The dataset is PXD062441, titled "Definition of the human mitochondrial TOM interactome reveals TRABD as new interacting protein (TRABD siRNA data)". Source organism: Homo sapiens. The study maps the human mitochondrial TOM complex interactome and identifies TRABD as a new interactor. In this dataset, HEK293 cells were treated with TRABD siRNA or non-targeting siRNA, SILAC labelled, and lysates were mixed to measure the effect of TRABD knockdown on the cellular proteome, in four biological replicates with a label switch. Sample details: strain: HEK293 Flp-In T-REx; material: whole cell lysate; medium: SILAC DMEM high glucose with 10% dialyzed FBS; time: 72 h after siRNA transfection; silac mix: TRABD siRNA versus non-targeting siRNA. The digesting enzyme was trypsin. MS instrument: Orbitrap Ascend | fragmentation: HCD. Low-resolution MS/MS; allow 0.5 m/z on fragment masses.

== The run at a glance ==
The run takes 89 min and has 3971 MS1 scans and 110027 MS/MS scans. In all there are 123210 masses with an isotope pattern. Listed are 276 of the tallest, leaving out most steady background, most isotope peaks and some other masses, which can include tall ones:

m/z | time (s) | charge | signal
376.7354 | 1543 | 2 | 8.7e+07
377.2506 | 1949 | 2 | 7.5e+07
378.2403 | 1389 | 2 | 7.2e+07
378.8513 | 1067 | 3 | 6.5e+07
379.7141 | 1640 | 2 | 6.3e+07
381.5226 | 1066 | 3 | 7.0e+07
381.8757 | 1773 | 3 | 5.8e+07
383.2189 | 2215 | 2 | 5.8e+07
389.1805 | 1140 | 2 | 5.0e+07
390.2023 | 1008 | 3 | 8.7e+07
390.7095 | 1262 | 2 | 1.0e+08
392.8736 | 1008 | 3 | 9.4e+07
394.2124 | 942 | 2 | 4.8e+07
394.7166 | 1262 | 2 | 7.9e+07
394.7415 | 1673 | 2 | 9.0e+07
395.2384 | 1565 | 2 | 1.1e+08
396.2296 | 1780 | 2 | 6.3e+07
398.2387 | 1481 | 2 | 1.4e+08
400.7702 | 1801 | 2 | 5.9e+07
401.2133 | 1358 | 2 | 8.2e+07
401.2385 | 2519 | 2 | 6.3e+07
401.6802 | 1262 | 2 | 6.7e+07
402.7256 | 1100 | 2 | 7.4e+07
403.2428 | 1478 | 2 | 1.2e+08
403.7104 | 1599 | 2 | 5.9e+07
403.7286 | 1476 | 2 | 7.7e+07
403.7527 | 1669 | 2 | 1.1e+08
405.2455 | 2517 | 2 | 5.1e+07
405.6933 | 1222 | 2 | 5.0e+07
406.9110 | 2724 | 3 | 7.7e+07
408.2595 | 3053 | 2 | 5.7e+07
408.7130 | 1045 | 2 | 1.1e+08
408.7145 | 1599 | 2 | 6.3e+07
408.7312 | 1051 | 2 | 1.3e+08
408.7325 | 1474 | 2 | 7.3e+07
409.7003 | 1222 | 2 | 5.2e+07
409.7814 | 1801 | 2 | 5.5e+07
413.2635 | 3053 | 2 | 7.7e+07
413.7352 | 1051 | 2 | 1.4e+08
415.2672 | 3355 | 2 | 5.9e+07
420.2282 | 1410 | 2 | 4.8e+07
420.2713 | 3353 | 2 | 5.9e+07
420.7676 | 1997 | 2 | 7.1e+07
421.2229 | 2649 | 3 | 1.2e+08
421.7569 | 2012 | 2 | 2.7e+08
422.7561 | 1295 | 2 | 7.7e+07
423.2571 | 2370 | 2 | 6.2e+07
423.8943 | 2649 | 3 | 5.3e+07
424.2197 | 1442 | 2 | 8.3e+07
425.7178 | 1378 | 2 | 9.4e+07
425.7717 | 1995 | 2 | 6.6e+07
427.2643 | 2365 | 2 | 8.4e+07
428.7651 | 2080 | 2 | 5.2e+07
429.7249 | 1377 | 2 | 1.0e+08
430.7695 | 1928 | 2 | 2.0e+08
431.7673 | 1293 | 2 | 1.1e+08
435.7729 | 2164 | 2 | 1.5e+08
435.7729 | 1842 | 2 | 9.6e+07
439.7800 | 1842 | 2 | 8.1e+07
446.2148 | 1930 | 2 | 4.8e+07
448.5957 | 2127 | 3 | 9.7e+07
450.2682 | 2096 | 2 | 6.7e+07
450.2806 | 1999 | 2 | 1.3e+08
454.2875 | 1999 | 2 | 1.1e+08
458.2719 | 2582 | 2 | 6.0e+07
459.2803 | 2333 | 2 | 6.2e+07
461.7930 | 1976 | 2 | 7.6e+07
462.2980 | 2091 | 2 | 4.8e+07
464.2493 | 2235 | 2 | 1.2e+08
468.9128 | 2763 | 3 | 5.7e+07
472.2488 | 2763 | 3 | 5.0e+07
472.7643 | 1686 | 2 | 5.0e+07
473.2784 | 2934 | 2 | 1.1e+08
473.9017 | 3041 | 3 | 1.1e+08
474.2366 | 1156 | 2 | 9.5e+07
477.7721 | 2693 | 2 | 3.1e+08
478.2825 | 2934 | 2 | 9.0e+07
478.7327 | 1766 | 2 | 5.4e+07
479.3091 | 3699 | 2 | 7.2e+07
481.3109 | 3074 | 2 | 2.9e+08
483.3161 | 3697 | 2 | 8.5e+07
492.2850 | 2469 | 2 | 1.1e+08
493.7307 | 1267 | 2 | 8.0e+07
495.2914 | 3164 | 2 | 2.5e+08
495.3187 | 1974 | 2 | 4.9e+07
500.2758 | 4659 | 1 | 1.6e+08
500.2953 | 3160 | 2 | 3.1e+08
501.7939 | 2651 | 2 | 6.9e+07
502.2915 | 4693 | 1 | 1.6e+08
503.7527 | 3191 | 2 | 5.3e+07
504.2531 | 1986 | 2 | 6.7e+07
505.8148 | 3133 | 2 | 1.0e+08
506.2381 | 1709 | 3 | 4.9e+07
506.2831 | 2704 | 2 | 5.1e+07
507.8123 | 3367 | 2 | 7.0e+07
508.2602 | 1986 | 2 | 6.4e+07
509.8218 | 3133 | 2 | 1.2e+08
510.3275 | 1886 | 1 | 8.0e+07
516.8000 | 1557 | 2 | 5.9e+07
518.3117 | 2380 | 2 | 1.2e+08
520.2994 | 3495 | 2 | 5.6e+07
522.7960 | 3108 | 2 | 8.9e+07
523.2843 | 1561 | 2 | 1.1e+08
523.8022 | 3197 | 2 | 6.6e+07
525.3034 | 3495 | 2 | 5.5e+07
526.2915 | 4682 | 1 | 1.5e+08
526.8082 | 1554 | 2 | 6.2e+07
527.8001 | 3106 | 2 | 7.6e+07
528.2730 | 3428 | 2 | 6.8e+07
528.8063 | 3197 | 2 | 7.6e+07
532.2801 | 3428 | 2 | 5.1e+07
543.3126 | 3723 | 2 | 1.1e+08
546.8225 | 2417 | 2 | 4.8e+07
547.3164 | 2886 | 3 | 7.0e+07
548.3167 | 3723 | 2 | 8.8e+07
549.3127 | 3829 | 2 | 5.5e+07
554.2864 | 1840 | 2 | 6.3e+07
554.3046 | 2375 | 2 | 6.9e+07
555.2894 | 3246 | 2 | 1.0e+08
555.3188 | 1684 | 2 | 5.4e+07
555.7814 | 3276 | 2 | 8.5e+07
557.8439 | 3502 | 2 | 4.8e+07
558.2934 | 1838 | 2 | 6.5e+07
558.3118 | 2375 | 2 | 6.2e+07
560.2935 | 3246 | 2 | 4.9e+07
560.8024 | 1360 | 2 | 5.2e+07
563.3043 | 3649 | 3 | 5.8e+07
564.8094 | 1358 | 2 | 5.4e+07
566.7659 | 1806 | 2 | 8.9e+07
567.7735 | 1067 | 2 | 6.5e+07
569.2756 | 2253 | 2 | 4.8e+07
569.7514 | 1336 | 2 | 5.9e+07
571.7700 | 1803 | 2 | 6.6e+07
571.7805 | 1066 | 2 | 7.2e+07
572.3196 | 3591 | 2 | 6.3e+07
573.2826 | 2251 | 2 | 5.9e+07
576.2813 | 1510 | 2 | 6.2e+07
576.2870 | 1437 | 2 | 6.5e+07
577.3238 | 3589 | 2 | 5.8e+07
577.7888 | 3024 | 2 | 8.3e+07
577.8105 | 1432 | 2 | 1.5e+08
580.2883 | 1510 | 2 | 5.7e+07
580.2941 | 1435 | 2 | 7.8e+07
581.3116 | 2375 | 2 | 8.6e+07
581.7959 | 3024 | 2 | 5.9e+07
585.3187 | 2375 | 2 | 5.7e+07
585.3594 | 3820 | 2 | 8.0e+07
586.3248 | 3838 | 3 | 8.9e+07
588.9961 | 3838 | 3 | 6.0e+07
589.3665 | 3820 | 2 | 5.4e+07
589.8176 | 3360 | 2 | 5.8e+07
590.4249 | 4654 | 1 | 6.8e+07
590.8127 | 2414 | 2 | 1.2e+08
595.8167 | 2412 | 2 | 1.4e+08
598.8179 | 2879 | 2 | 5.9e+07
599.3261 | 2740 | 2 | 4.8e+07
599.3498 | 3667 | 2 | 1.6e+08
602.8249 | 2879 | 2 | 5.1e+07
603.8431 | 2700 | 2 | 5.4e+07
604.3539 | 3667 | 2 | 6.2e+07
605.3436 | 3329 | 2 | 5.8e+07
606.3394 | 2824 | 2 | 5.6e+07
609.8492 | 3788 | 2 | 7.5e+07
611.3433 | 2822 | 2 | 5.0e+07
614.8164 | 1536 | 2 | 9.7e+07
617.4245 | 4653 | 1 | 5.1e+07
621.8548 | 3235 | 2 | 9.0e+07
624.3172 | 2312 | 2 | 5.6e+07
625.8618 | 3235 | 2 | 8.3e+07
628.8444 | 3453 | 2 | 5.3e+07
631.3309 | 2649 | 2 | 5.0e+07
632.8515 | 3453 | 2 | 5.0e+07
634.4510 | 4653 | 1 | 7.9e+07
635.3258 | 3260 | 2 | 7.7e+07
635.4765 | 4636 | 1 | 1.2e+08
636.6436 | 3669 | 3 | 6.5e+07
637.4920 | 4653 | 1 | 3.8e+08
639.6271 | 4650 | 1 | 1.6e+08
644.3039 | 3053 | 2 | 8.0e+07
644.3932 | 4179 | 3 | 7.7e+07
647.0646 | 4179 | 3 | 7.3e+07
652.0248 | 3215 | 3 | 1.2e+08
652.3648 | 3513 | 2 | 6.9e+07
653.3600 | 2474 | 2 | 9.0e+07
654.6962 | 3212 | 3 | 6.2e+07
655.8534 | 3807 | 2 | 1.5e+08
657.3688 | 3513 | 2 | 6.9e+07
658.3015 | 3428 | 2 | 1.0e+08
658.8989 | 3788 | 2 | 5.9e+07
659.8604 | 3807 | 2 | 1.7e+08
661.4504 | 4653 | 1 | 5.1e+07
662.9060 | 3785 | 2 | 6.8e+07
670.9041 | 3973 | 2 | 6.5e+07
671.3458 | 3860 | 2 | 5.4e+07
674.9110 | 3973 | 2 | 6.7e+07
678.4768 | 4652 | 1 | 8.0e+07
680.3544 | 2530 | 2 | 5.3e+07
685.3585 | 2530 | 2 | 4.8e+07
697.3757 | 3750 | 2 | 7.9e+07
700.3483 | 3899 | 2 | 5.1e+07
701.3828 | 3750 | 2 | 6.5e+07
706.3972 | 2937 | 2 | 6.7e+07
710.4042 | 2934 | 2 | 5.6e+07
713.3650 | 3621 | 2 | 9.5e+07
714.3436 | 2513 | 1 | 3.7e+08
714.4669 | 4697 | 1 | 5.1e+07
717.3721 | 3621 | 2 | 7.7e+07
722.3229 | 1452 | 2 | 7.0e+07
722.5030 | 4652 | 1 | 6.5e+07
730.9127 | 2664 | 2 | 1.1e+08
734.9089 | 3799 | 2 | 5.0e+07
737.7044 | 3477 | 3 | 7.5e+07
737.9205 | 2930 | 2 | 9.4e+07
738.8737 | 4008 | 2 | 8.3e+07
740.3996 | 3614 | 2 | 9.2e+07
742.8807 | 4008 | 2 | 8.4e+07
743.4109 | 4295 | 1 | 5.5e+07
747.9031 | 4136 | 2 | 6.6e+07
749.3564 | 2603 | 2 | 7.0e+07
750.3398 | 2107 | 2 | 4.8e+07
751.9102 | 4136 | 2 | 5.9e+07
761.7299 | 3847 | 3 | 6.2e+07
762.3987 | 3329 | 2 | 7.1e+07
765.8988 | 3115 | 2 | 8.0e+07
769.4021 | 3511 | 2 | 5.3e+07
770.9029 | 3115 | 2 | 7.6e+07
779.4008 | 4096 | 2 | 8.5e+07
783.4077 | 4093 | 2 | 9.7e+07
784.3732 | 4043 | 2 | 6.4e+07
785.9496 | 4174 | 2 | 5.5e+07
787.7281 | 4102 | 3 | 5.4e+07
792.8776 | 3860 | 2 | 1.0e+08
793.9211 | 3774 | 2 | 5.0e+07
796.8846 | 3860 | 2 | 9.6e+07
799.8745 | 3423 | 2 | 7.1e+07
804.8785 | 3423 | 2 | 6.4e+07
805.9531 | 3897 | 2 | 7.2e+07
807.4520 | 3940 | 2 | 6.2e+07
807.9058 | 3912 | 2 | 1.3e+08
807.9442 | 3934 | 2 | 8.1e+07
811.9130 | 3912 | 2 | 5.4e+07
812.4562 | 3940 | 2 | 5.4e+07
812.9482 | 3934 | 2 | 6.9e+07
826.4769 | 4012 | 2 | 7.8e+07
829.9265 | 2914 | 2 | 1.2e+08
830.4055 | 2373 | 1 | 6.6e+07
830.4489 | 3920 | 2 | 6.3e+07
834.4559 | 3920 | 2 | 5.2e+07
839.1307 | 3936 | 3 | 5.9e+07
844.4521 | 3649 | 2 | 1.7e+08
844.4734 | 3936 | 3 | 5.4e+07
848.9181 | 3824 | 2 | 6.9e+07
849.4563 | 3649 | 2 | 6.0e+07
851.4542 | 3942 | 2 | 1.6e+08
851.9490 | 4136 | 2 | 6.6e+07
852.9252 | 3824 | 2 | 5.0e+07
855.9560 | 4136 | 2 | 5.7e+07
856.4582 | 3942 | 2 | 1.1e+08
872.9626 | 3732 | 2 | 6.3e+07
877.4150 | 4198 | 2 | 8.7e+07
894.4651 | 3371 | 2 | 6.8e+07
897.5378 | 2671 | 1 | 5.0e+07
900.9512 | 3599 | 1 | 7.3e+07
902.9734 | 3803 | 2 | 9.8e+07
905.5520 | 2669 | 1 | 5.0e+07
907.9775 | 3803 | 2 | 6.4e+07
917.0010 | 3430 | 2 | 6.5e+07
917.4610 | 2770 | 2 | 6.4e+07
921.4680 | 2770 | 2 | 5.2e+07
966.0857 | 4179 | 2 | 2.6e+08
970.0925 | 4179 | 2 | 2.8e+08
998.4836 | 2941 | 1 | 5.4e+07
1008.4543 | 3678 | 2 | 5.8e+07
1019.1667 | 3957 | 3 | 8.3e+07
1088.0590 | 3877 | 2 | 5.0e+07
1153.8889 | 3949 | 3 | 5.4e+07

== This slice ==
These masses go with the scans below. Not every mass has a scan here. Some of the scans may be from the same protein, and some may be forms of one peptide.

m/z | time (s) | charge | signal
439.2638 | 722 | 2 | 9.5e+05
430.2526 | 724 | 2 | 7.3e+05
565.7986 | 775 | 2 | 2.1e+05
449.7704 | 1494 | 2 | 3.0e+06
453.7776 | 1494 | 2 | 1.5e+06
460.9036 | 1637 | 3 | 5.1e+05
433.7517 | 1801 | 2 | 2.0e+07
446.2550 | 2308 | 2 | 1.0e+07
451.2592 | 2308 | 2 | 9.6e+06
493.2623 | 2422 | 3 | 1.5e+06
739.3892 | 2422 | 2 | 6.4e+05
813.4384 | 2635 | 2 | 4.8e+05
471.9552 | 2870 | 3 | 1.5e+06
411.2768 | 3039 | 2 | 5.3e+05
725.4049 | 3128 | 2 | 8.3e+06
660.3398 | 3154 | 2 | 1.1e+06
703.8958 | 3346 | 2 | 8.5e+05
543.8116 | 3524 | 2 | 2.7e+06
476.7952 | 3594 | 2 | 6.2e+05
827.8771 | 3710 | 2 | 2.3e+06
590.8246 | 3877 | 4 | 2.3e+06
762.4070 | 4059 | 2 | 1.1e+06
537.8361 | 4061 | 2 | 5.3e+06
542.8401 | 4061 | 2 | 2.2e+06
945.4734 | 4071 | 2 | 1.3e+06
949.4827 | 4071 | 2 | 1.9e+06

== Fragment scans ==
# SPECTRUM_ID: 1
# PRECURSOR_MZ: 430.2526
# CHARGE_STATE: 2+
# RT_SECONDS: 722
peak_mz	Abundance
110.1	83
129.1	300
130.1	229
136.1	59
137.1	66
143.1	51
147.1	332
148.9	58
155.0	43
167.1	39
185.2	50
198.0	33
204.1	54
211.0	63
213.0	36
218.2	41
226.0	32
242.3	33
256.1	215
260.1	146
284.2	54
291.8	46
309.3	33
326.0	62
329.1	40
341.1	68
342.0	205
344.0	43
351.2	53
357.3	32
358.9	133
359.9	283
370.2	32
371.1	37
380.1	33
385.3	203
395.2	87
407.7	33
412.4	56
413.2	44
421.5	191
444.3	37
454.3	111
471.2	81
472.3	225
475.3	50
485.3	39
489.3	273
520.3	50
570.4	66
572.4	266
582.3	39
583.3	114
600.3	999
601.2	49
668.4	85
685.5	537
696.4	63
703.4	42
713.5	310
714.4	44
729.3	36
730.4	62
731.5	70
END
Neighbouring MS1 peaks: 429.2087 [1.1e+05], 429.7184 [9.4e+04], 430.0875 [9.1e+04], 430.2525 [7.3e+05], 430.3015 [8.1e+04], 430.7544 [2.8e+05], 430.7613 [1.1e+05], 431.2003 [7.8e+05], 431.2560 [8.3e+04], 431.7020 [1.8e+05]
Best candidate: RVESQLK
Posterior probability: 99%
Not ruled out: none in contention
Protein: Aspartate aminotransferase, mitochondrial (GOT2, P00505)
Peak assignments:
147.1 → y1
260.1 → y2
475.3 → y4
703.4 → y6
256.1 → b2
385.3 → b3
472.3 → b4
600.3 → b5
713.5 → b6
242.3 → y2-H2O
370.2 → y3-H2O
454.3 → b4-H2O
582.3 → b5-H2O
583.3 → b5-NH3
696.4 → b6-NH3
129.1 → a1
444.3 → a4
685.5 → a6 or y6-H2O
421.5 → p-H2O 2+
601.2 → b5 isotope
714.4 → b6 isotope

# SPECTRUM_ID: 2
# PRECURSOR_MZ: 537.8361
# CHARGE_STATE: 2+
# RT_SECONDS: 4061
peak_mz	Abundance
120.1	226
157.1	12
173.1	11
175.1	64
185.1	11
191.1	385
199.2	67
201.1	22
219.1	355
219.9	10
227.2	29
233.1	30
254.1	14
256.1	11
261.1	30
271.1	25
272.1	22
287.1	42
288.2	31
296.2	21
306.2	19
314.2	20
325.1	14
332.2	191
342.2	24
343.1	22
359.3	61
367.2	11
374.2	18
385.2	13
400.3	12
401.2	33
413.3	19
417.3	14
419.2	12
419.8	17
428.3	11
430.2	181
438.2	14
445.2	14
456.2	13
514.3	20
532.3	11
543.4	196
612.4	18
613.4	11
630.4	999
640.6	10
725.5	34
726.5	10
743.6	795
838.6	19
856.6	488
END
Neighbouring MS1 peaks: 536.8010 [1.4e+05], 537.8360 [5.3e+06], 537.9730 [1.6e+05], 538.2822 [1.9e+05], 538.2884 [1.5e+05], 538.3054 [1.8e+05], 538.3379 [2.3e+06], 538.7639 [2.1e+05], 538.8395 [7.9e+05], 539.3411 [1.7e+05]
Best candidate: AFLLSLAALR
Posterior probability: 99%
Not ruled out: none in contention
Protein: 5'-3' exonuclease PLD3 (PLD3, Q8IV08)
Peak assignments:
175.1 → y1
288.2 → y2
359.3 → y3
430.2 → y4
543.4 → y5
630.4 → y6
743.6 → y7
856.6 → y8
219.1 → b2
332.2 → b3
271.1 → y2-NH3
342.2 → y3-NH3
725.5 → y7-H2O
201.1 → b2-H2O
514.3 → b5-H2O
191.1 → a2
120.1 → imm F

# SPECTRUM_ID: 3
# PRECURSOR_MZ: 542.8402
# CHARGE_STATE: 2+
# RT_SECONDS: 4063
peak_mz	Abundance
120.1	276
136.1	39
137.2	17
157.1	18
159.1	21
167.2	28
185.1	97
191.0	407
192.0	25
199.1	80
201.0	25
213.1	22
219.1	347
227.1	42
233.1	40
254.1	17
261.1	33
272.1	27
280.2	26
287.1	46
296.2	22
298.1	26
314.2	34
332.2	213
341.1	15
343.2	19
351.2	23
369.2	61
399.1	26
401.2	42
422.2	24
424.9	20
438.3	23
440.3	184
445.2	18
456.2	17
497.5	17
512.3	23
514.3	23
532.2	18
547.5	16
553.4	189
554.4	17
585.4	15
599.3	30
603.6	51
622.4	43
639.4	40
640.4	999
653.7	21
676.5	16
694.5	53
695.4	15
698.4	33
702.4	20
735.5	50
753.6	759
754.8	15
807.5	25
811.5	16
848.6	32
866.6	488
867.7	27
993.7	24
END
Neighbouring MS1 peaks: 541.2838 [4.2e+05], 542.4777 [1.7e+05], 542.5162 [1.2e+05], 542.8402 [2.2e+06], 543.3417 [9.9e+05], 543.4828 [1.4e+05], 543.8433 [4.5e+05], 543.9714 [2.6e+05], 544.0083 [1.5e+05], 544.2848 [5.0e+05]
Against scan 2, the neutral mass is about 10.01 Da heavier. The peaks in common include scan 2's b2 and b3. Shifted by that mass: scan 2's y1 to 185.1, y2 to 298.1, y3 to 369.2, y4 to 440.3, y5 to 553.4.
Best candidate: AFLLSLAALR(+10.01)
Posterior probability: 99%
Not ruled out: none in contention
Protein: 5'-3' exonuclease PLD3 (PLD3, Q8IV08)
Peak assignments:
185.1 → y1
298.1 → y2
369.2 → y3
440.3 → y4
553.4 → y5
640.4 → y6
753.6 → y7
866.6 → y8
219.1 → b2
332.2 → b3
167.2 → y1-H2O
280.2 → y2-H2O
351.2 → y3-H2O
422.2 → y4-H2O
622.4 → y6-H2O
735.5 → y7-H2O
848.6 → y8-H2O
201.0 → b2-H2O
314.2 → b3-H2O
514.3 → b5-H2O
698.4 → b7-H2O
191.0 → a2
120.1 → imm F
554.4 → y5 isotope
754.8 → y7 isotope
867.7 → y8 isotope

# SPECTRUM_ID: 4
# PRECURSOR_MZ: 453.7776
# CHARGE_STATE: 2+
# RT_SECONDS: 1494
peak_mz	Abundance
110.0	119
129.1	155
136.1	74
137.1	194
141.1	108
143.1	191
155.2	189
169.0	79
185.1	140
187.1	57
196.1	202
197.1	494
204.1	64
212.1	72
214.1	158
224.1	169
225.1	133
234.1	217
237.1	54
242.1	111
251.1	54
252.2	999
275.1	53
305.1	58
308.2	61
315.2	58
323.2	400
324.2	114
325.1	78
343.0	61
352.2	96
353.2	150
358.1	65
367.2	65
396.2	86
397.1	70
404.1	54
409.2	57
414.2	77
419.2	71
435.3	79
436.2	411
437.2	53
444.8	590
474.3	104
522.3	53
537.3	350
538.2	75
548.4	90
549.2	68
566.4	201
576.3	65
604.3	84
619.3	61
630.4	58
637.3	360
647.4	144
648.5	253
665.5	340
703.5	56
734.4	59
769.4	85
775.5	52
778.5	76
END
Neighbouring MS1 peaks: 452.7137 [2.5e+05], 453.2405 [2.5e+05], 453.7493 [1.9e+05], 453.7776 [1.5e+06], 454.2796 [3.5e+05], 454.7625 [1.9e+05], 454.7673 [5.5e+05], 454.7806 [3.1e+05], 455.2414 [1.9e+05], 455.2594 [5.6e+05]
Best candidate: QLQTLAPK(+8.01)
Posterior probability: 99%
Not ruled out: none in contention
Protein: 5'-3' exonuclease PLD3 (PLD3, Q8IV08)
Peak assignments:
155.2 → y1
252.2 → y2
323.2 → y3
436.2 → y4
537.3 → y5
665.5 → y6
778.5 → y7
242.1 → b2
137.1 → y1-H2O
234.1 → y2-H2O
305.1 → y3-H2O
419.2 → y4-NH3
224.1 → b2-H2O
352.2 → b3-H2O
353.2 → b3-NH3
566.4 → b5-H2O
637.3 → b6-H2O
734.4 → b7-H2O
214.1 → a2
444.8 → p-H2O 2+
437.2 → y4 isotope
538.2 → y5 isotope

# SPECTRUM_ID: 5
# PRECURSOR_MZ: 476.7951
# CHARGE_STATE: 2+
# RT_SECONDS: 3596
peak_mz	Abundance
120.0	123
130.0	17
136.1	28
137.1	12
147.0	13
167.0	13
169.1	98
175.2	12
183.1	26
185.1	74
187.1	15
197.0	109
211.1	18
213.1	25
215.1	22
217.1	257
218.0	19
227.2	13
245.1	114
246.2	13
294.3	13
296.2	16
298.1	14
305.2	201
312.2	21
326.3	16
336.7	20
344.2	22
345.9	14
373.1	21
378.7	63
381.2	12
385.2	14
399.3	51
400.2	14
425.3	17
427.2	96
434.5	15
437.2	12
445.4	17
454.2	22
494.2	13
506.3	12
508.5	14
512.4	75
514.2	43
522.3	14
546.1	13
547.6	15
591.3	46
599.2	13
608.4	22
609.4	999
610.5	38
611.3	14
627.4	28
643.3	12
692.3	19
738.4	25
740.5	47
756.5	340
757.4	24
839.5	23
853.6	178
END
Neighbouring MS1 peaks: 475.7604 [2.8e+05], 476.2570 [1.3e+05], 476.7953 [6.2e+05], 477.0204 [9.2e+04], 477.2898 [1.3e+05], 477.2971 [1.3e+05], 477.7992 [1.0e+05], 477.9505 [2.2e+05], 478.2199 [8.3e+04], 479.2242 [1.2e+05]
Best candidate: VPFPLTLR(+10.01)
Posterior probability: 99%
Not ruled out: none in contention
Protein: ER membrane protein complex subunit 3 (EMC3, Q9P0I2)
Peak assignments:
185.1 → y1
399.3 → y3
512.4 → y4
609.4 → y5
305.2 → y5 2+
756.5 → y6
378.7 → y6 2+
853.6 → y7
427.2 → y7 2+
197.0 → b2
344.2 → b3
591.3 → y5-H2O
738.4 → y6-H2O
169.1 → a2
627.4 → a6
740.5 → a7
120.0 → imm F
400.2 → y3 isotope
610.5 → y5 isotope
757.4 → y6 isotope

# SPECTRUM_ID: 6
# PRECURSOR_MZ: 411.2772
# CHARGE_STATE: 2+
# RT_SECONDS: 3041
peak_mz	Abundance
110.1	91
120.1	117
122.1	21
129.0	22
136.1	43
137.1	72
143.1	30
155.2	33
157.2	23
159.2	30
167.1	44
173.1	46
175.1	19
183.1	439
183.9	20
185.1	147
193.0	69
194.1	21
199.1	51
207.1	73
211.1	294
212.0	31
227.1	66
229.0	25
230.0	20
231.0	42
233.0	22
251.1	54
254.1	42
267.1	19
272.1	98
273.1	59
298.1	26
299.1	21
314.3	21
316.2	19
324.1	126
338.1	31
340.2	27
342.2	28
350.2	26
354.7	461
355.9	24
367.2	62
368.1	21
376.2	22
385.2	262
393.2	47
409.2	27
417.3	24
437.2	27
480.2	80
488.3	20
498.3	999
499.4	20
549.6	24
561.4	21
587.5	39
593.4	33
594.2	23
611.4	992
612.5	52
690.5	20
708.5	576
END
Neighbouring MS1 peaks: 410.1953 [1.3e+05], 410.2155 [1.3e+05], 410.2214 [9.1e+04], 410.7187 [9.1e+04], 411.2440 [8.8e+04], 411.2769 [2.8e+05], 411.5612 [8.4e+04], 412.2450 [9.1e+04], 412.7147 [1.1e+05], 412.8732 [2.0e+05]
Best candidate: LPLLLSR(+10.01)
Posterior probability: 99%
Not ruled out: none in contention
Protein: Cytosolic purine 5'-nucleotidase (NT5C2, P49902) (or a close relative)
Peak assignments:
185.1 → y1
272.1 → y2
385.2 → y3
498.3 → y4
611.4 → y5
708.5 → y6
354.7 → y6 2+
211.1 → b2
324.1 → b3
437.2 → b4
167.1 → y1-H2O
254.1 → y2-H2O
367.2 → y3-H2O
480.2 → y4-H2O
593.4 → y5-H2O
690.5 → y6-H2O
193.0 → b2-H2O
183.1 → a2
499.4 → y4 isotope
612.5 → y5 isotope

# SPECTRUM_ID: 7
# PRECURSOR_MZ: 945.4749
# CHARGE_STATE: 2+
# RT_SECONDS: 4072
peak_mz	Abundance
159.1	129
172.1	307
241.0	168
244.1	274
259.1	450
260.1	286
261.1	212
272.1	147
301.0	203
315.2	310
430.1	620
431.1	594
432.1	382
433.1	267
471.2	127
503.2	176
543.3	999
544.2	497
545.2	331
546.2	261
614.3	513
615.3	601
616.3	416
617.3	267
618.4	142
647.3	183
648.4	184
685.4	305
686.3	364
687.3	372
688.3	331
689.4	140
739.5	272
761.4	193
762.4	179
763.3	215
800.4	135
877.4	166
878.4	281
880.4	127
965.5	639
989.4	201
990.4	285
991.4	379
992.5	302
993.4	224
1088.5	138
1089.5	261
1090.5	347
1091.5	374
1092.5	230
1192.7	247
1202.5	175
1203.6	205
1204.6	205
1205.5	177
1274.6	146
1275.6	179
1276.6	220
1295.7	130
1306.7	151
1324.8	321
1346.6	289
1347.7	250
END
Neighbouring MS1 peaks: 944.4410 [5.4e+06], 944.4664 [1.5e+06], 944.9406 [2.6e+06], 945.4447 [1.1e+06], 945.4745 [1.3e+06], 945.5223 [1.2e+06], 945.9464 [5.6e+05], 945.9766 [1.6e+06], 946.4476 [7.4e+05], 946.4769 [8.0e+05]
Best candidate: WTYDPYVPEPVPWLK
Posterior probability: 90%
Not ruled out: none in contention
Protein: Pre-rRNA-processing protein TSR1 homolog (TSR1, Q2NL82)
Peak assignments:
543.3 → y4
739.5 → y6
965.5 → y8
614.3 → y10 2+
1324.8 → y11
1306.7 → y11-H2O

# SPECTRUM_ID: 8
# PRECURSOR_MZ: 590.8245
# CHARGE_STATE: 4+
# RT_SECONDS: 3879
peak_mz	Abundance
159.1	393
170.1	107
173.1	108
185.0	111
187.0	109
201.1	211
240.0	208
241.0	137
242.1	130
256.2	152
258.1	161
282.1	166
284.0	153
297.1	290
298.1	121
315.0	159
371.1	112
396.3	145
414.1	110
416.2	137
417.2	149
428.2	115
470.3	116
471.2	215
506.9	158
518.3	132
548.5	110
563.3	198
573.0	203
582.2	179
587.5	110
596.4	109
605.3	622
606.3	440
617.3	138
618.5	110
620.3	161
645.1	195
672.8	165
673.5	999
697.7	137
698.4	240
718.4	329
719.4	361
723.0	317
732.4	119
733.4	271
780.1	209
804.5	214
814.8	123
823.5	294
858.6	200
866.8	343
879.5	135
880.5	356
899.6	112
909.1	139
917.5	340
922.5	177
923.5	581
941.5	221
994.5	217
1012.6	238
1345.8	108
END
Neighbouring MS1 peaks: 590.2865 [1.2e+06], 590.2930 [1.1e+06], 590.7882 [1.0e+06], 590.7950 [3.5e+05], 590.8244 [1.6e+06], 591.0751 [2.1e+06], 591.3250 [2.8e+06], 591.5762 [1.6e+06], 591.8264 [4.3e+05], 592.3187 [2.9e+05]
Best candidate: ISVAGVTSSNVGYLAHAIHQVTK(+8.01)
Posterior probability: 99%
Not ruled out: none in contention
Protein: Aspartate aminotransferase, mitochondrial (GOT2, P00505)
Peak assignments:
256.2 → y2
620.3 → y5
733.4 → y6
804.5 → y7
941.5 → y8
471.2 → y8 2+
1012.6 → y9
506.9 → y9 2+
563.3 → y10 2+
1345.8 → y12
673.5 → y12 2+
723.0 → y13 2+
780.1 → y14 2+
823.5 → y15 2+
866.8 → y16 2+
917.5 → y17 2+
201.1 → b2
371.1 → b4
428.2 → b5
923.5 → y8-H2O
282.1 → b3-H2O
173.1 → a2
645.1 → y11 2+ or y18 3+
994.5 → b20-H2O 2+ or y9-H2O

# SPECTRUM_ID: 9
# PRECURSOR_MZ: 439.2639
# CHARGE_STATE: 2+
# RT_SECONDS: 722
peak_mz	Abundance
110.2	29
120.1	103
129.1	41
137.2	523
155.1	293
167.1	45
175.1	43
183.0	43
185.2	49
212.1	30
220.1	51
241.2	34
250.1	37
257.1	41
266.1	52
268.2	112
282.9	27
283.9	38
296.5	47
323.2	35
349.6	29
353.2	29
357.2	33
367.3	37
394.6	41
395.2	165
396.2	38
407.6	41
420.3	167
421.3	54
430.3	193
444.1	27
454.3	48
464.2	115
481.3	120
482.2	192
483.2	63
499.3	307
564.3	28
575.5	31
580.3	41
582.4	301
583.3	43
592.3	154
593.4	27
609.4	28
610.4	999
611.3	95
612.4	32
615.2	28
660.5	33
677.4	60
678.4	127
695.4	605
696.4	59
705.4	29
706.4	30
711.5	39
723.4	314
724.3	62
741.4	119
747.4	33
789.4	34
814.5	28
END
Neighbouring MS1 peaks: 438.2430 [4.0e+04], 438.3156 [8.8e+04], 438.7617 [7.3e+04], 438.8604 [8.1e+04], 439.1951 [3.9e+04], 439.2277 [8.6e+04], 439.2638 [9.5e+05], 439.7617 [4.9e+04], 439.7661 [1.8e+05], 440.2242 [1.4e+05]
Best candidate: R(+10.01)VESQLK(+8.01)
Posterior probability: 99%
Not ruled out: none in contention
Protein: Aspartate aminotransferase, mitochondrial (GOT2, P00505)
Peak assignments:
155.1 → y1
268.2 → y2
711.5 → y6
266.1 → b2
395.2 → b3
482.2 → b4
610.4 → b5
723.4 → b6
137.2 → y1-H2O
464.2 → b4-H2O
592.3 → b5-H2O
705.4 → b6-H2O
706.4 → b6-NH3
367.3 → a3
695.4 → a6
430.3 → p-H2O 2+
611.3 → b5 isotope
724.3 → b6 isotope

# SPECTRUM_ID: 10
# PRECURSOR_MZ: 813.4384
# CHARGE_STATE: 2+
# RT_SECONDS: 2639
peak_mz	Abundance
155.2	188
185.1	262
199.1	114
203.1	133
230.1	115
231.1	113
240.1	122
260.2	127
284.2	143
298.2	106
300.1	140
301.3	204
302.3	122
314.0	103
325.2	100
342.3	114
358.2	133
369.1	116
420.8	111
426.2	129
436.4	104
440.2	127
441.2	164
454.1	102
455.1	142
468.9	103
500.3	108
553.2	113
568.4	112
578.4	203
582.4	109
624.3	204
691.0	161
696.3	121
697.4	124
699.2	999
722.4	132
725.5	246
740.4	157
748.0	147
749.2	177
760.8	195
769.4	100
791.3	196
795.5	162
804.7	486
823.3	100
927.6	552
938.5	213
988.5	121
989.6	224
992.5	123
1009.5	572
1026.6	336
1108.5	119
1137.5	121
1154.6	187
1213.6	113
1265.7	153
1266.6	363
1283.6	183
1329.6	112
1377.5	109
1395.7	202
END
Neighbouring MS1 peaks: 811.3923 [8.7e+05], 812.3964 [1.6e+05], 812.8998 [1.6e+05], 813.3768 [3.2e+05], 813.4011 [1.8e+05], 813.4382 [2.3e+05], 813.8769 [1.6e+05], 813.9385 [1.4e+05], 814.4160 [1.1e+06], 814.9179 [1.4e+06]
Best candidate: LTQEQVSDSQVLIR(+10.01)
Posterior probability: 99%
Not ruled out: none in contention
Protein: ER membrane protein complex subunit 3 (EMC3, Q9P0I2)
Peak assignments:
185.1 → y1
298.2 → y2
725.5 → y6
420.8 → y7 2+
927.6 → y8
1026.6 → y9
1154.6 → y10
1283.6 → y11
699.2 → b6
988.5 → b9
1009.5 → y9-NH3
1265.7 → y11-H2O
1266.6 → y11-NH3
325.2 → b3-H2O
454.1 → b4-H2O
455.1 → b4-NH3
769.4 → b7-NH3
804.7 → p-H2O 2+

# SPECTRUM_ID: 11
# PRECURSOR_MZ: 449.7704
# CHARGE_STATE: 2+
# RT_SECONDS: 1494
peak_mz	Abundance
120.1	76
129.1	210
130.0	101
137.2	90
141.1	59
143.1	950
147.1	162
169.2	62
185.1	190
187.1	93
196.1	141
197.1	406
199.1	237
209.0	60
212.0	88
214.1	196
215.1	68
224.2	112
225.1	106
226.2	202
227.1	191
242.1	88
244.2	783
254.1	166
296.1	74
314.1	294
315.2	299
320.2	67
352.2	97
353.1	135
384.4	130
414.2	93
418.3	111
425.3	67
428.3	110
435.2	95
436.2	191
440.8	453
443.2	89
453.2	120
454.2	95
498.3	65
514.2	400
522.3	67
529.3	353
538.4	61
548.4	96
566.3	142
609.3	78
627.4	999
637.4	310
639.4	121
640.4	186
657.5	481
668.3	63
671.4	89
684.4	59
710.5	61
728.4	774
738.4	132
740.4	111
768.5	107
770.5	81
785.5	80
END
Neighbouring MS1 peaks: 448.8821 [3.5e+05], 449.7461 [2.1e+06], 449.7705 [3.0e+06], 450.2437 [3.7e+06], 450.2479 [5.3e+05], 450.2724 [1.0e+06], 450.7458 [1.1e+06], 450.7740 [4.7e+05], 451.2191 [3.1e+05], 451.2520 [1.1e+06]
Compared with scan 4, the neutral mass is about 8.01 Da lighter. Shared peaks include that scan's b2. Shifted by that mass: that scan's y1 to 147.1, y2 to 244.2, y3 to 315.2, y4 to 428.3, y5 to 529.3.
Best candidate: QLQTLAPK
Posterior probability: 99%
Not ruled out: none in contention
Protein: 5'-3' exonuclease PLD3 (PLD3, Q8IV08)
Peak assignments:
147.1 → y1
244.2 → y2
315.2 → y3
428.3 → y4
529.3 → y5
657.5 → y6
770.5 → y7
242.1 → b2
129.1 → y1-H2O
226.2 → y2-H2O
639.4 → y6-H2O
640.4 → y6-NH3
320.2 → y6-H2O 2+
224.2 → b2-H2O
352.2 → b3-H2O
353.1 → b3-NH3
453.2 → b4-H2O
566.3 → b5-H2O
637.4 → b6-H2O
214.1 → a2
440.8 → p-H2O 2+

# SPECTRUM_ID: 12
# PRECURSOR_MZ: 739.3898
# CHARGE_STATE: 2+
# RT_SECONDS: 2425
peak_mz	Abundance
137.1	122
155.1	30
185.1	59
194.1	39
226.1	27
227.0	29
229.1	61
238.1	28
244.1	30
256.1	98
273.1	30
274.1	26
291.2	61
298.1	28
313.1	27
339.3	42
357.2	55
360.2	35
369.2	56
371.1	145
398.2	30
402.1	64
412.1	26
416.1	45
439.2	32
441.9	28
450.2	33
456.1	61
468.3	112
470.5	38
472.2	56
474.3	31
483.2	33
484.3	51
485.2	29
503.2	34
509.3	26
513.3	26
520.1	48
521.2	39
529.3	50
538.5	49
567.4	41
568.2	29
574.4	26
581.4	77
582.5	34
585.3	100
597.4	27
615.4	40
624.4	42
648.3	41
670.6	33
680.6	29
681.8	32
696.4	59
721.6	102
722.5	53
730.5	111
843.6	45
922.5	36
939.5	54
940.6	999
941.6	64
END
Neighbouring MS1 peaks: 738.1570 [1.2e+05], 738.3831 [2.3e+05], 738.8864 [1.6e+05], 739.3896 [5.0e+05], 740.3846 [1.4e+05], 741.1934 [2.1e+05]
Best candidate: DDNGK(+8.01)PYVLPSVR(+10.01)
Posterior probability: 99%
Not ruled out: none in contention
Protein: Aspartate aminotransferase, mitochondrial (GOT2, P00505)
Peak assignments:
185.1 → y1
371.1 → y3
468.3 → y4
581.4 → y5
680.6 → y6
843.6 → y7
940.6 → y8
402.1 → b4
922.5 → y8-H2O
520.1 → b5-H2O
730.5 → p-H2O 2+
582.5 → y5 isotope
941.6 → y8 isotope

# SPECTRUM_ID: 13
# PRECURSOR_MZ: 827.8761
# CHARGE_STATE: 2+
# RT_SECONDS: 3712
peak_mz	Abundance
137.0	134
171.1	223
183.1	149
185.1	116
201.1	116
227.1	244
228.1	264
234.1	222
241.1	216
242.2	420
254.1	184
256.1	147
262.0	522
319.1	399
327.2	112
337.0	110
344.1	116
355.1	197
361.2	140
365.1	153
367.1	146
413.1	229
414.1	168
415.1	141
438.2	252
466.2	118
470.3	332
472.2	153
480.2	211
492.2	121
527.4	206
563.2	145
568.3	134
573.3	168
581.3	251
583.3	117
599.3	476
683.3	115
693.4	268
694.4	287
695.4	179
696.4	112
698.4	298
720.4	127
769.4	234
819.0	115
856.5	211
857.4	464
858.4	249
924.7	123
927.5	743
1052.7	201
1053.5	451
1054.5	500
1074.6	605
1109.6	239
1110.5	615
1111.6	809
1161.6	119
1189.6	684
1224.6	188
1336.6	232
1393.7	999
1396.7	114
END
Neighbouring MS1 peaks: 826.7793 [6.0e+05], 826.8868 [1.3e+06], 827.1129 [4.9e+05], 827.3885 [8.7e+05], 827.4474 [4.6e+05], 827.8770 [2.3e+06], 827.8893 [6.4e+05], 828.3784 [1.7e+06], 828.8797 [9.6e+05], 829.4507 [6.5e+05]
Best candidate: TC(+57.02)GFDFTGAVEDISK(+8.01)
Posterior probability: 99%
Not ruled out: none in contention
Protein: Aspartate aminotransferase, mitochondrial (GOT2, P00505)
Peak assignments:
242.2 → y2
355.1 → y3
470.3 → y4
599.3 → y5
698.4 → y6
769.4 → y7
927.5 → y9
1074.6 → y10
1189.6 → y11
1336.6 → y12
1393.7 → y13
262.0 → b2
319.1 → b3
466.2 → b4
563.2 → b5-H2O
234.1 → a2
438.2 → a4
581.3 → b5 or y5-H2O
819.0 → p-H2O 2+

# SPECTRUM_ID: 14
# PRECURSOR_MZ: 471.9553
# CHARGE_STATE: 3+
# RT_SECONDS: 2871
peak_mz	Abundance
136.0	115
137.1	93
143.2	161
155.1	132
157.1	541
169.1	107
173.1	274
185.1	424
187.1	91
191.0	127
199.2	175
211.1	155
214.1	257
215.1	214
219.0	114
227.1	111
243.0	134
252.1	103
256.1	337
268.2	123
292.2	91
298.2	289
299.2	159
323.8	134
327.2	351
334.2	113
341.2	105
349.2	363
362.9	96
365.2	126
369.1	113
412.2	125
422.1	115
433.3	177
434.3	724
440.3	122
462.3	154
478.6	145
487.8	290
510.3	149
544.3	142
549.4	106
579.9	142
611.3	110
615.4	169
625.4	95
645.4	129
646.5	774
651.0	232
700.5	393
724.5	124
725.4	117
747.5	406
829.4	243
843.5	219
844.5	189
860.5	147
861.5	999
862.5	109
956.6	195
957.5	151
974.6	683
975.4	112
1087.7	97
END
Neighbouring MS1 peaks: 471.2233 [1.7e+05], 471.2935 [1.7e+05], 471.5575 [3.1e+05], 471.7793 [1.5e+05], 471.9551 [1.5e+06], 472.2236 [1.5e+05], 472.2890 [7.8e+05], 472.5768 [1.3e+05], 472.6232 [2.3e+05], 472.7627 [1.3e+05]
Best candidate: IAAAILNTPDLR(+10.01)K(+8.01)
Posterior probability: 99%
Not ruled out: none in contention
Protein: Aspartate aminotransferase, mitochondrial (GOT2, P00505)
Peak assignments:
155.1 → y1
434.3 → y3
549.4 → y4
646.5 → y5
323.8 → y5 2+
747.5 → y6
861.5 → y7
974.6 → y8
487.8 → y8 2+
1087.7 → y9
544.3 → y9 2+
579.9 → y10 2+
615.4 → y11 2+
651.0 → y12 2+
185.1 → b2
256.1 → b3
327.2 → b4
440.3 → b5
334.2 → b7 2+
433.3 → b9 2+
843.5 → y7-H2O
268.2 → b6-H2O 2+
157.1 → a2
862.5 → y7 isotope
975.4 → y8 isotope

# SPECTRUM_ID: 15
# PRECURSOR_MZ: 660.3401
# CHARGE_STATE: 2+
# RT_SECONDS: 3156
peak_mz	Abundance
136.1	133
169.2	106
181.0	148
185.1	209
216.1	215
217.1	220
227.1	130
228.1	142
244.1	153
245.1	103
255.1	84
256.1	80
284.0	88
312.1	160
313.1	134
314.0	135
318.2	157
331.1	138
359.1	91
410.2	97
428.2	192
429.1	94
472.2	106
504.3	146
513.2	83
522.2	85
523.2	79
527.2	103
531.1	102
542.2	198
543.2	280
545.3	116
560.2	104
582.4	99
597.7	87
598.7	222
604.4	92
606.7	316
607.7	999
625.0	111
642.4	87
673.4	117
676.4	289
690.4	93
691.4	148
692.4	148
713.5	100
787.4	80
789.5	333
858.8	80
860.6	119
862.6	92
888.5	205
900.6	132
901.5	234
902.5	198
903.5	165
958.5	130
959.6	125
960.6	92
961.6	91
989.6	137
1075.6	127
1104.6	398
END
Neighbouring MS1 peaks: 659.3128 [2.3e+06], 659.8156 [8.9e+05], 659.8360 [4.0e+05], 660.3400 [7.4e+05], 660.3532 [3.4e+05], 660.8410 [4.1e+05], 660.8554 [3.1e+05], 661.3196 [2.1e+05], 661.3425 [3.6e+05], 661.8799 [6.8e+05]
Best candidate: SQDTVLMNLYK(+8.01)
Posterior probability: 99%
Not ruled out: none in contention
Protein: Pre-rRNA-processing protein TSR1 homolog (TSR1, Q2NL82)
Peak assignments:
318.2 → y2
545.3 → y4
676.4 → y5
789.5 → y6
888.5 → y7
989.6 → y8
1104.6 → y9
216.1 → b2
331.1 → b3
314.0 → b3-NH3
513.2 → b5-H2O
136.1 → imm Y

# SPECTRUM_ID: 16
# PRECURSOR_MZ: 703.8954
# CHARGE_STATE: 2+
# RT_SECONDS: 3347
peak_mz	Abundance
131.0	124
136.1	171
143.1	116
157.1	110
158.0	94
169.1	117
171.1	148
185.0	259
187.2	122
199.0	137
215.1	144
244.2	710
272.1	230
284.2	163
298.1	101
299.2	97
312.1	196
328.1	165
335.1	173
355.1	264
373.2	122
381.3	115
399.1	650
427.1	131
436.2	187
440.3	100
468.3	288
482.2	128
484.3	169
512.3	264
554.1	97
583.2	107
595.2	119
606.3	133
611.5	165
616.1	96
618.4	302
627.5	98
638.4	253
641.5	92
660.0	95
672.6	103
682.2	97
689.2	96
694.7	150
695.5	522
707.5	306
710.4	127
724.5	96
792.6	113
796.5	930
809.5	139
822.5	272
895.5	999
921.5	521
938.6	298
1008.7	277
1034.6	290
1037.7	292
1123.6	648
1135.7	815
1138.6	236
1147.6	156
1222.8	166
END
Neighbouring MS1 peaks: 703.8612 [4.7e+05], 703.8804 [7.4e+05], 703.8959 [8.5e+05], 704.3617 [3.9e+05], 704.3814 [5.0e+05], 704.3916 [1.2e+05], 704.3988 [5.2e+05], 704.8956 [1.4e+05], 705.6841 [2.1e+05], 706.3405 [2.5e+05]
Best candidate: SPVDIVTGGISPVR(+10.01)
Posterior probability: 99%
Not ruled out: none in contention
Protein: Isoform 2 of Lipopolysaccharide-responsive and beige-like anchor protein (LRBA, P50851-2) (or a close relative)
Peak assignments:
381.3 → y3
468.3 → y4
638.4 → y6
796.5 → y8
895.5 → y9
1008.7 → y10
1123.6 → y11
1222.8 → y12
399.1 → b4
512.3 → b5
611.5 → b6
921.5 → b10-H2O
157.1 → a2
484.3 → a5
185.0 → b2 or y1
284.2 → b3 or y2

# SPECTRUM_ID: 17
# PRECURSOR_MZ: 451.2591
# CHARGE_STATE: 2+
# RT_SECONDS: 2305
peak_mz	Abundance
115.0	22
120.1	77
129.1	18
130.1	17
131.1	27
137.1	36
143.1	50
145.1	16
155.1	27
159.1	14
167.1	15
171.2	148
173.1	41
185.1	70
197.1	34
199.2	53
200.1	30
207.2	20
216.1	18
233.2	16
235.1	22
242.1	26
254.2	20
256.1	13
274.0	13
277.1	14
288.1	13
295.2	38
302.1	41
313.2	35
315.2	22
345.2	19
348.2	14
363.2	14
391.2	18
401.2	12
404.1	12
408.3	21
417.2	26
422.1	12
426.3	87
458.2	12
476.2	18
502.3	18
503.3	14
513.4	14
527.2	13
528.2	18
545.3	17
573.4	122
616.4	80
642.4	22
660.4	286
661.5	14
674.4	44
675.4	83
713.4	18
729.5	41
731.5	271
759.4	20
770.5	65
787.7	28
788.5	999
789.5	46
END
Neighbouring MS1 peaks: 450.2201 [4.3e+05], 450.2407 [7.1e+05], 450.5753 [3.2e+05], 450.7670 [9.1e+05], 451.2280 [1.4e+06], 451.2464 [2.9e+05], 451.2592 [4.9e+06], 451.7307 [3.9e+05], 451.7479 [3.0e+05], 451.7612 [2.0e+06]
Best candidate: IGASFLQR(+10.01)
Posterior probability: 99%
Not ruled out: none in contention
Protein: Aspartate aminotransferase, mitochondrial (GOT2, P00505)
Peak assignments:
185.1 → y1
313.2 → y2
426.3 → y3
573.4 → y4
660.4 → y5
731.5 → y6
788.5 → y7
171.2 → b2
242.1 → b3
295.2 → y2-H2O
408.3 → y3-H2O
642.4 → y5-H2O
770.5 → y7-H2O
143.1 → a2
120.1 → imm F
661.5 → y5 isotope
789.5 → y7 isotope

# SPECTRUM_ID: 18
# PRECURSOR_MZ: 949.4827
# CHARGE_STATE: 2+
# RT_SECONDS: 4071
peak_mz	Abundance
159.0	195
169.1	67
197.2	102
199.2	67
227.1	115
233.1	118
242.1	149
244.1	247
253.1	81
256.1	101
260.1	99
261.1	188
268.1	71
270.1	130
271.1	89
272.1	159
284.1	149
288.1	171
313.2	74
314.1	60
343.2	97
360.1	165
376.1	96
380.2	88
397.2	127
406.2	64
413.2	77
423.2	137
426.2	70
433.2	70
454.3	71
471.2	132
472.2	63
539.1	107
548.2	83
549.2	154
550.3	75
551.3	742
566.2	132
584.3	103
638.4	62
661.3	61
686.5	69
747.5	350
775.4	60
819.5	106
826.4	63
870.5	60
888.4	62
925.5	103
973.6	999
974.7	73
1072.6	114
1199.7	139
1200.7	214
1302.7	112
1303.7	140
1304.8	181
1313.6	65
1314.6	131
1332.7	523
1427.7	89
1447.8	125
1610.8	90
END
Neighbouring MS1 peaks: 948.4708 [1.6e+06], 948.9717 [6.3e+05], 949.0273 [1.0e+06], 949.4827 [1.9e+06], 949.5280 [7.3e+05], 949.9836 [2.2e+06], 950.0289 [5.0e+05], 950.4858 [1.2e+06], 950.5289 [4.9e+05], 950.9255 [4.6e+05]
Relative to scan 7, the neutral mass is about 8.02 Da heavier. Moved by the same mass: scan 7's y4 to 551.3, y6 to 747.5, y8 to 973.6, y11 to 1332.7.
Best candidate: WTYDPYVPEPVPWLK(+8.01)
Posterior probability: 99%
Not ruled out: none in contention
Protein: Pre-rRNA-processing protein TSR1 homolog (TSR1, Q2NL82)
Peak assignments:
268.1 → y2
454.3 → y3
551.3 → y4
747.5 → y6
973.6 → y8
1072.6 → y9
1332.7 → y11
1447.8 → y12
1610.8 → y13
288.1 → b2
566.2 → b4
826.4 → b6
925.5 → b7
270.1 → b2-H2O
433.2 → b3-H2O
548.2 → b4-H2O
549.2 → b4-NH3
260.1 → a2
423.2 → a3
550.3 → b4-NH3 isotope
974.7 → y8 isotope

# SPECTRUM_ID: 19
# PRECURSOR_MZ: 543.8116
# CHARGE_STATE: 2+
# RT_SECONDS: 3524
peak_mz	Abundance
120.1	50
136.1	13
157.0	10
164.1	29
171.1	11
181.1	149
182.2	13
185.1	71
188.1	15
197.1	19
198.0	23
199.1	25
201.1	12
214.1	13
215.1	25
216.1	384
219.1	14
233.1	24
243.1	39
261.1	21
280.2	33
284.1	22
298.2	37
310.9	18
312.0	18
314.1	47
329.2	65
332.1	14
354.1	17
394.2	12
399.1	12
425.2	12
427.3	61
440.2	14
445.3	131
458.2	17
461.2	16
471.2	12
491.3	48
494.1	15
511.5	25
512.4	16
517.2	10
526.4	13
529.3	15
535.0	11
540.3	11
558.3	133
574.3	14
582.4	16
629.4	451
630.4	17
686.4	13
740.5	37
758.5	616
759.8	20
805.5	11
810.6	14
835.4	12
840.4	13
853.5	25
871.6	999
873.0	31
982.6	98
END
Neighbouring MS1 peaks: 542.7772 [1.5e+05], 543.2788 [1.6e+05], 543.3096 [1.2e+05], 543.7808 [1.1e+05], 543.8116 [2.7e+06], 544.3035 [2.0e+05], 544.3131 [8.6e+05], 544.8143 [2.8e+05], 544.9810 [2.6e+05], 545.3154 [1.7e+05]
Best candidate: SQLEAIFLR(+10.01)
Posterior probability: 99%
Not ruled out: none in contention
Protein: 5'-3' exonuclease PLD3 (PLD3, Q8IV08)
Peak assignments:
185.1 → y1
298.2 → y2
445.3 → y3
558.3 → y4
629.4 → y5
758.5 → y6
871.6 → y7
216.1 → b2
329.2 → b3
280.2 → y2-H2O
740.5 → y6-H2O
853.5 → y7-H2O
982.6 → y8-NH3
491.3 → y8-H2O 2+
198.0 → b2-H2O
199.1 → b2-NH3
120.1 → imm F
630.4 → y5 isotope

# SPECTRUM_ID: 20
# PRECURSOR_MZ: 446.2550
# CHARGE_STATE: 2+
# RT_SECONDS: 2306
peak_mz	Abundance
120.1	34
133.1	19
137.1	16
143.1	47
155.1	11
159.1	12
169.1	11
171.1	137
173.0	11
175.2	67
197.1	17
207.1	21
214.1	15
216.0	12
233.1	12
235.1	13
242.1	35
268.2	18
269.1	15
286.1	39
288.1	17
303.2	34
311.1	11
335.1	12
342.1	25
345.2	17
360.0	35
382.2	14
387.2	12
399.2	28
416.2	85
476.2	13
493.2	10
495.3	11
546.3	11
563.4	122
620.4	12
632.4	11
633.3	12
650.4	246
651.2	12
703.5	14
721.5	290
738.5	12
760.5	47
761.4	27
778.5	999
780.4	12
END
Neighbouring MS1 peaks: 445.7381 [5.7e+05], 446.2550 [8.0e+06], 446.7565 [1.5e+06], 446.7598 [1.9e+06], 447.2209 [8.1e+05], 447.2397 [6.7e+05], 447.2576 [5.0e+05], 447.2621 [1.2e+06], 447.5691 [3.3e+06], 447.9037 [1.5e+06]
Compared with scan 17, this peptide measures about 10.01 Da lighter. Shared peaks include that scan's b2 and b3. Moved by the same mass: that scan's y1 to 175.2, y2 to 303.2, y3 to 416.2, y4 to 563.4, y5 to 650.4.
Best candidate: IGASFLQR
Posterior probability: 99%
Not ruled out: none in contention
Protein: Aspartate aminotransferase, mitochondrial (GOT2, P00505)
Peak assignments:
175.2 → y1
303.2 → y2
416.2 → y3
563.4 → y4
650.4 → y5
721.5 → y6
778.5 → y7
171.1 → b2
242.1 → b3
286.1 → y2-NH3
399.2 → y3-NH3
760.5 → y7-H2O
143.1 → a2
120.1 → imm F
651.2 → y5 isotope

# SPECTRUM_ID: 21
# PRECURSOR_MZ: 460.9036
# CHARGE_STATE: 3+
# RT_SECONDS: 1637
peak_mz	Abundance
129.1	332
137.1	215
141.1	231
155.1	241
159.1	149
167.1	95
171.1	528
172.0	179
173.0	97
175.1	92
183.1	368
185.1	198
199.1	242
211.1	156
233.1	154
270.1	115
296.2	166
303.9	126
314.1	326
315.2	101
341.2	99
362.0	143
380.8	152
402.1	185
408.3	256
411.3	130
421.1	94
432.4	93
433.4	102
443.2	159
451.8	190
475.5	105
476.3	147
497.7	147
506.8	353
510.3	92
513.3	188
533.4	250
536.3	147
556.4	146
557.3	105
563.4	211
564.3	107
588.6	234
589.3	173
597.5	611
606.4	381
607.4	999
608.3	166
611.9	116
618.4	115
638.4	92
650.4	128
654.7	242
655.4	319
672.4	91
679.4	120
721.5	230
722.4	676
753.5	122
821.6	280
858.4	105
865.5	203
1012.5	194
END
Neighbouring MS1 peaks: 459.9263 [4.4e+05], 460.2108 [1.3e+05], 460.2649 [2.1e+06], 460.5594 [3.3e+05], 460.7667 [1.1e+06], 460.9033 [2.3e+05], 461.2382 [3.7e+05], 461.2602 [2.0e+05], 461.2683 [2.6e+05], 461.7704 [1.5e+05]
Best candidate: ASPLFSQHTAADK(+8.01)
Posterior probability: 99%
Not ruled out: none in contention
Protein: Pre-rRNA-processing protein TSR1 homolog (TSR1, Q2NL82)
Peak assignments:
155.1 → y1
270.1 → y2
341.2 → y3
171.1 → y3 2+
513.3 → y5
650.4 → y6
865.5 → y8
433.4 → y8 2+
1012.5 → y9
506.8 → y9 2+
563.4 → y10 2+
611.9 → y11 2+
655.4 → y12 2+
159.1 → b2
556.4 → b11 2+
137.1 → y1-H2O
141.1 → b2-H2O

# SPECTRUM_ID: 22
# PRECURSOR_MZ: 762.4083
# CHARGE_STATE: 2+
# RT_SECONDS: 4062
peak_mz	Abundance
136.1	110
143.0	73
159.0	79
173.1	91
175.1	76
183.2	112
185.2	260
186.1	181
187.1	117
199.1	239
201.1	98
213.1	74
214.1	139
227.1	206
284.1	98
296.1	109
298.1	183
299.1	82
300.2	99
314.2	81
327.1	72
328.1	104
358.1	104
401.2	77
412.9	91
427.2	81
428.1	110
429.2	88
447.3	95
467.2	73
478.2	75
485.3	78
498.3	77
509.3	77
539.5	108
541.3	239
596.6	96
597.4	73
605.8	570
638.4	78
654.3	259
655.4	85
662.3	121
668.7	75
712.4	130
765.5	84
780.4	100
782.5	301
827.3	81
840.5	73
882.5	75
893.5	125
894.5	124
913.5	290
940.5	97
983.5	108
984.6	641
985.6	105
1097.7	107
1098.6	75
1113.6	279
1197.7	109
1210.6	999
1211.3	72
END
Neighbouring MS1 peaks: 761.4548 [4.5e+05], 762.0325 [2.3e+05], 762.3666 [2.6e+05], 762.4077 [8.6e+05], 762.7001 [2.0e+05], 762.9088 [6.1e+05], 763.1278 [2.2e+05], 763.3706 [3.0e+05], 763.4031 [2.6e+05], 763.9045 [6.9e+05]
Best candidate: ISLPEAMQLLQDR(+10.01)
Posterior probability: 99%
Not ruled out: none in contention
Protein: Pre-rRNA-processing protein TSR1 homolog (TSR1, Q2NL82)
Peak assignments:
185.2 → y1
300.2 → y2
428.1 → y3
541.3 → y4
654.3 → y5
782.5 → y6
913.5 → y7
984.6 → y8
1113.6 → y9
1210.6 → y10
605.8 → y10 2+
662.3 → y11 2+
201.1 → b2
314.2 → b3
983.5 → b9
183.2 → b2-H2O
173.1 → a2
655.4 → y5 isotope
985.6 → y8 isotope

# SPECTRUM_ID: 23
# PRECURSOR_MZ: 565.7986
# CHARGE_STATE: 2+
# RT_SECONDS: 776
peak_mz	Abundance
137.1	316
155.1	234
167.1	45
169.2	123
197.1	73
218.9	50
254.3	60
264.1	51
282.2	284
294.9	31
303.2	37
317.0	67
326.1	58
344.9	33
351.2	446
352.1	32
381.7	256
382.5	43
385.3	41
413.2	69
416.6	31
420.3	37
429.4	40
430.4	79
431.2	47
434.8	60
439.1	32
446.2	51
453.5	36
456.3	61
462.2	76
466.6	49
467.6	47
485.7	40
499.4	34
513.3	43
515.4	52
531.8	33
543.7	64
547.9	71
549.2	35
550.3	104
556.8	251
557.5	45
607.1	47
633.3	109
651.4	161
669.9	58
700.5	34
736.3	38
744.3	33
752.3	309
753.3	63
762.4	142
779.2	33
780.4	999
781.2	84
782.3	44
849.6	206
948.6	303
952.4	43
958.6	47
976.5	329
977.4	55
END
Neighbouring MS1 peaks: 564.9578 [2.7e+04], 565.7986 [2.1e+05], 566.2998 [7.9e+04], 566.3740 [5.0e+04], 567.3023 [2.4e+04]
Best candidate: R(+10.01)DPGNTEPVK(+8.01)
Posterior probability: 99%
Not ruled out: none in contention
Protein: Pre-rRNA-processing protein TSR1 homolog (TSR1, Q2NL82)
Peak assignments:
155.1 → y1
752.3 → y7
849.6 → y8
282.2 → b2
550.3 → b5
651.4 → b6
780.4 → b7
976.5 → b9
137.1 → y1-H2O
462.2 → y4-H2O
264.1 → b2-H2O
633.3 → b6-H2O
762.4 → b7-H2O
381.7 → b7-H2O 2+
958.6 → b9-H2O
351.2 → a3 or y3
556.8 → p-H2O 2+
753.3 → y7 isotope
781.2 → b7 isotope
977.4 → b9 isotope

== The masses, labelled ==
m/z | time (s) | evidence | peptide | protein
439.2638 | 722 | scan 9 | R(+10.01)VESQLK(+8.01) | GOT2
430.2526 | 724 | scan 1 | RVESQLK | GOT2
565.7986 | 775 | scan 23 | R(+10.01)DPGNTEPVK(+8.01) | TSR1
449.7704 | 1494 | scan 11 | QLQTLAPK | PLD3
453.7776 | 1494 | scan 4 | QLQTLAPK(+8.01) | PLD3
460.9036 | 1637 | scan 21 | ASPLFSQHTAADK(+8.01) | TSR1
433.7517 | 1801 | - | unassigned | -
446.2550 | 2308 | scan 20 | IGASFLQR | GOT2
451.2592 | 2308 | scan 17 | IGASFLQR(+10.01) | GOT2
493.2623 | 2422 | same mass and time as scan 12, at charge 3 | DDNGK(+8.01)PYVLPSVR(+10.01) | GOT2
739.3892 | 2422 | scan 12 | DDNGK(+8.01)PYVLPSVR(+10.01) | GOT2
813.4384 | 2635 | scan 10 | LTQEQVSDSQVLIR(+10.01) | EMC3
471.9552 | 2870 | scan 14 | IAAAILNTPDLR(+10.01)K(+8.01) | GOT2
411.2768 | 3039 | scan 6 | LPLLLSR(+10.01) | NT5C2 (or a close relative)
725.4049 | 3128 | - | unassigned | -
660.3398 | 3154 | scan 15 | SQDTVLMNLYK(+8.01) | TSR1
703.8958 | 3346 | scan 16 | SPVDIVTGGISPVR(+10.01) | LRBA (or a close relative)
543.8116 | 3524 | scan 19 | SQLEAIFLR(+10.01) | PLD3
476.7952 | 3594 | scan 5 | VPFPLTLR(+10.01) | EMC3
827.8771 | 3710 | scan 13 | TC(+57.02)GFDFTGAVEDISK(+8.01) | GOT2
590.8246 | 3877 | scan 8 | ISVAGVTSSNVGYLAHAIHQVTK(+8.01) | GOT2
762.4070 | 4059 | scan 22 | ISLPEAMQLLQDR(+10.01) | TSR1
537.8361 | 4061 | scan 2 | AFLLSLAALR | PLD3
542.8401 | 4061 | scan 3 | AFLLSLAALR(+10.01) | PLD3
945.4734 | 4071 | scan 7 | WTYDPYVPEPVPWLK | TSR1
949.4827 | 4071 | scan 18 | WTYDPYVPEPVPWLK(+8.01) | TSR1

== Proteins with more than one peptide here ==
- Scans 1, 8, 9, 12, 13, 14, 17 and 20: 6 peptides of Aspartate aminotransferase, mitochondrial (GOT2, P00505). These scans cover residues 69-81, 140-147, 186-200, 303-309, 326-338 and 408-430 of its 430 residues.
- Scans 2, 3, 4, 11 and 19: 3 peptides of 5'-3' exonuclease PLD3 (PLD3, Q8IV08). These scans cover residues 150-157, 376-385 and 458-466 of its 490 residues.
- Scans 5 and 10: 2 peptides of ER membrane protein complex subunit 3 (EMC3, Q9P0I2). These scans cover residues 44-57 and 140-147 of its 261 residues.
- Scans 7, 15, 18, 21, 22 and 23: 5 peptides of Pre-rRNA-processing protein TSR1 homolog (TSR1, Q2NL82). These scans cover residues 94-106, 600-609, 625-637, 761-771 and 777-791 of its 804 residues.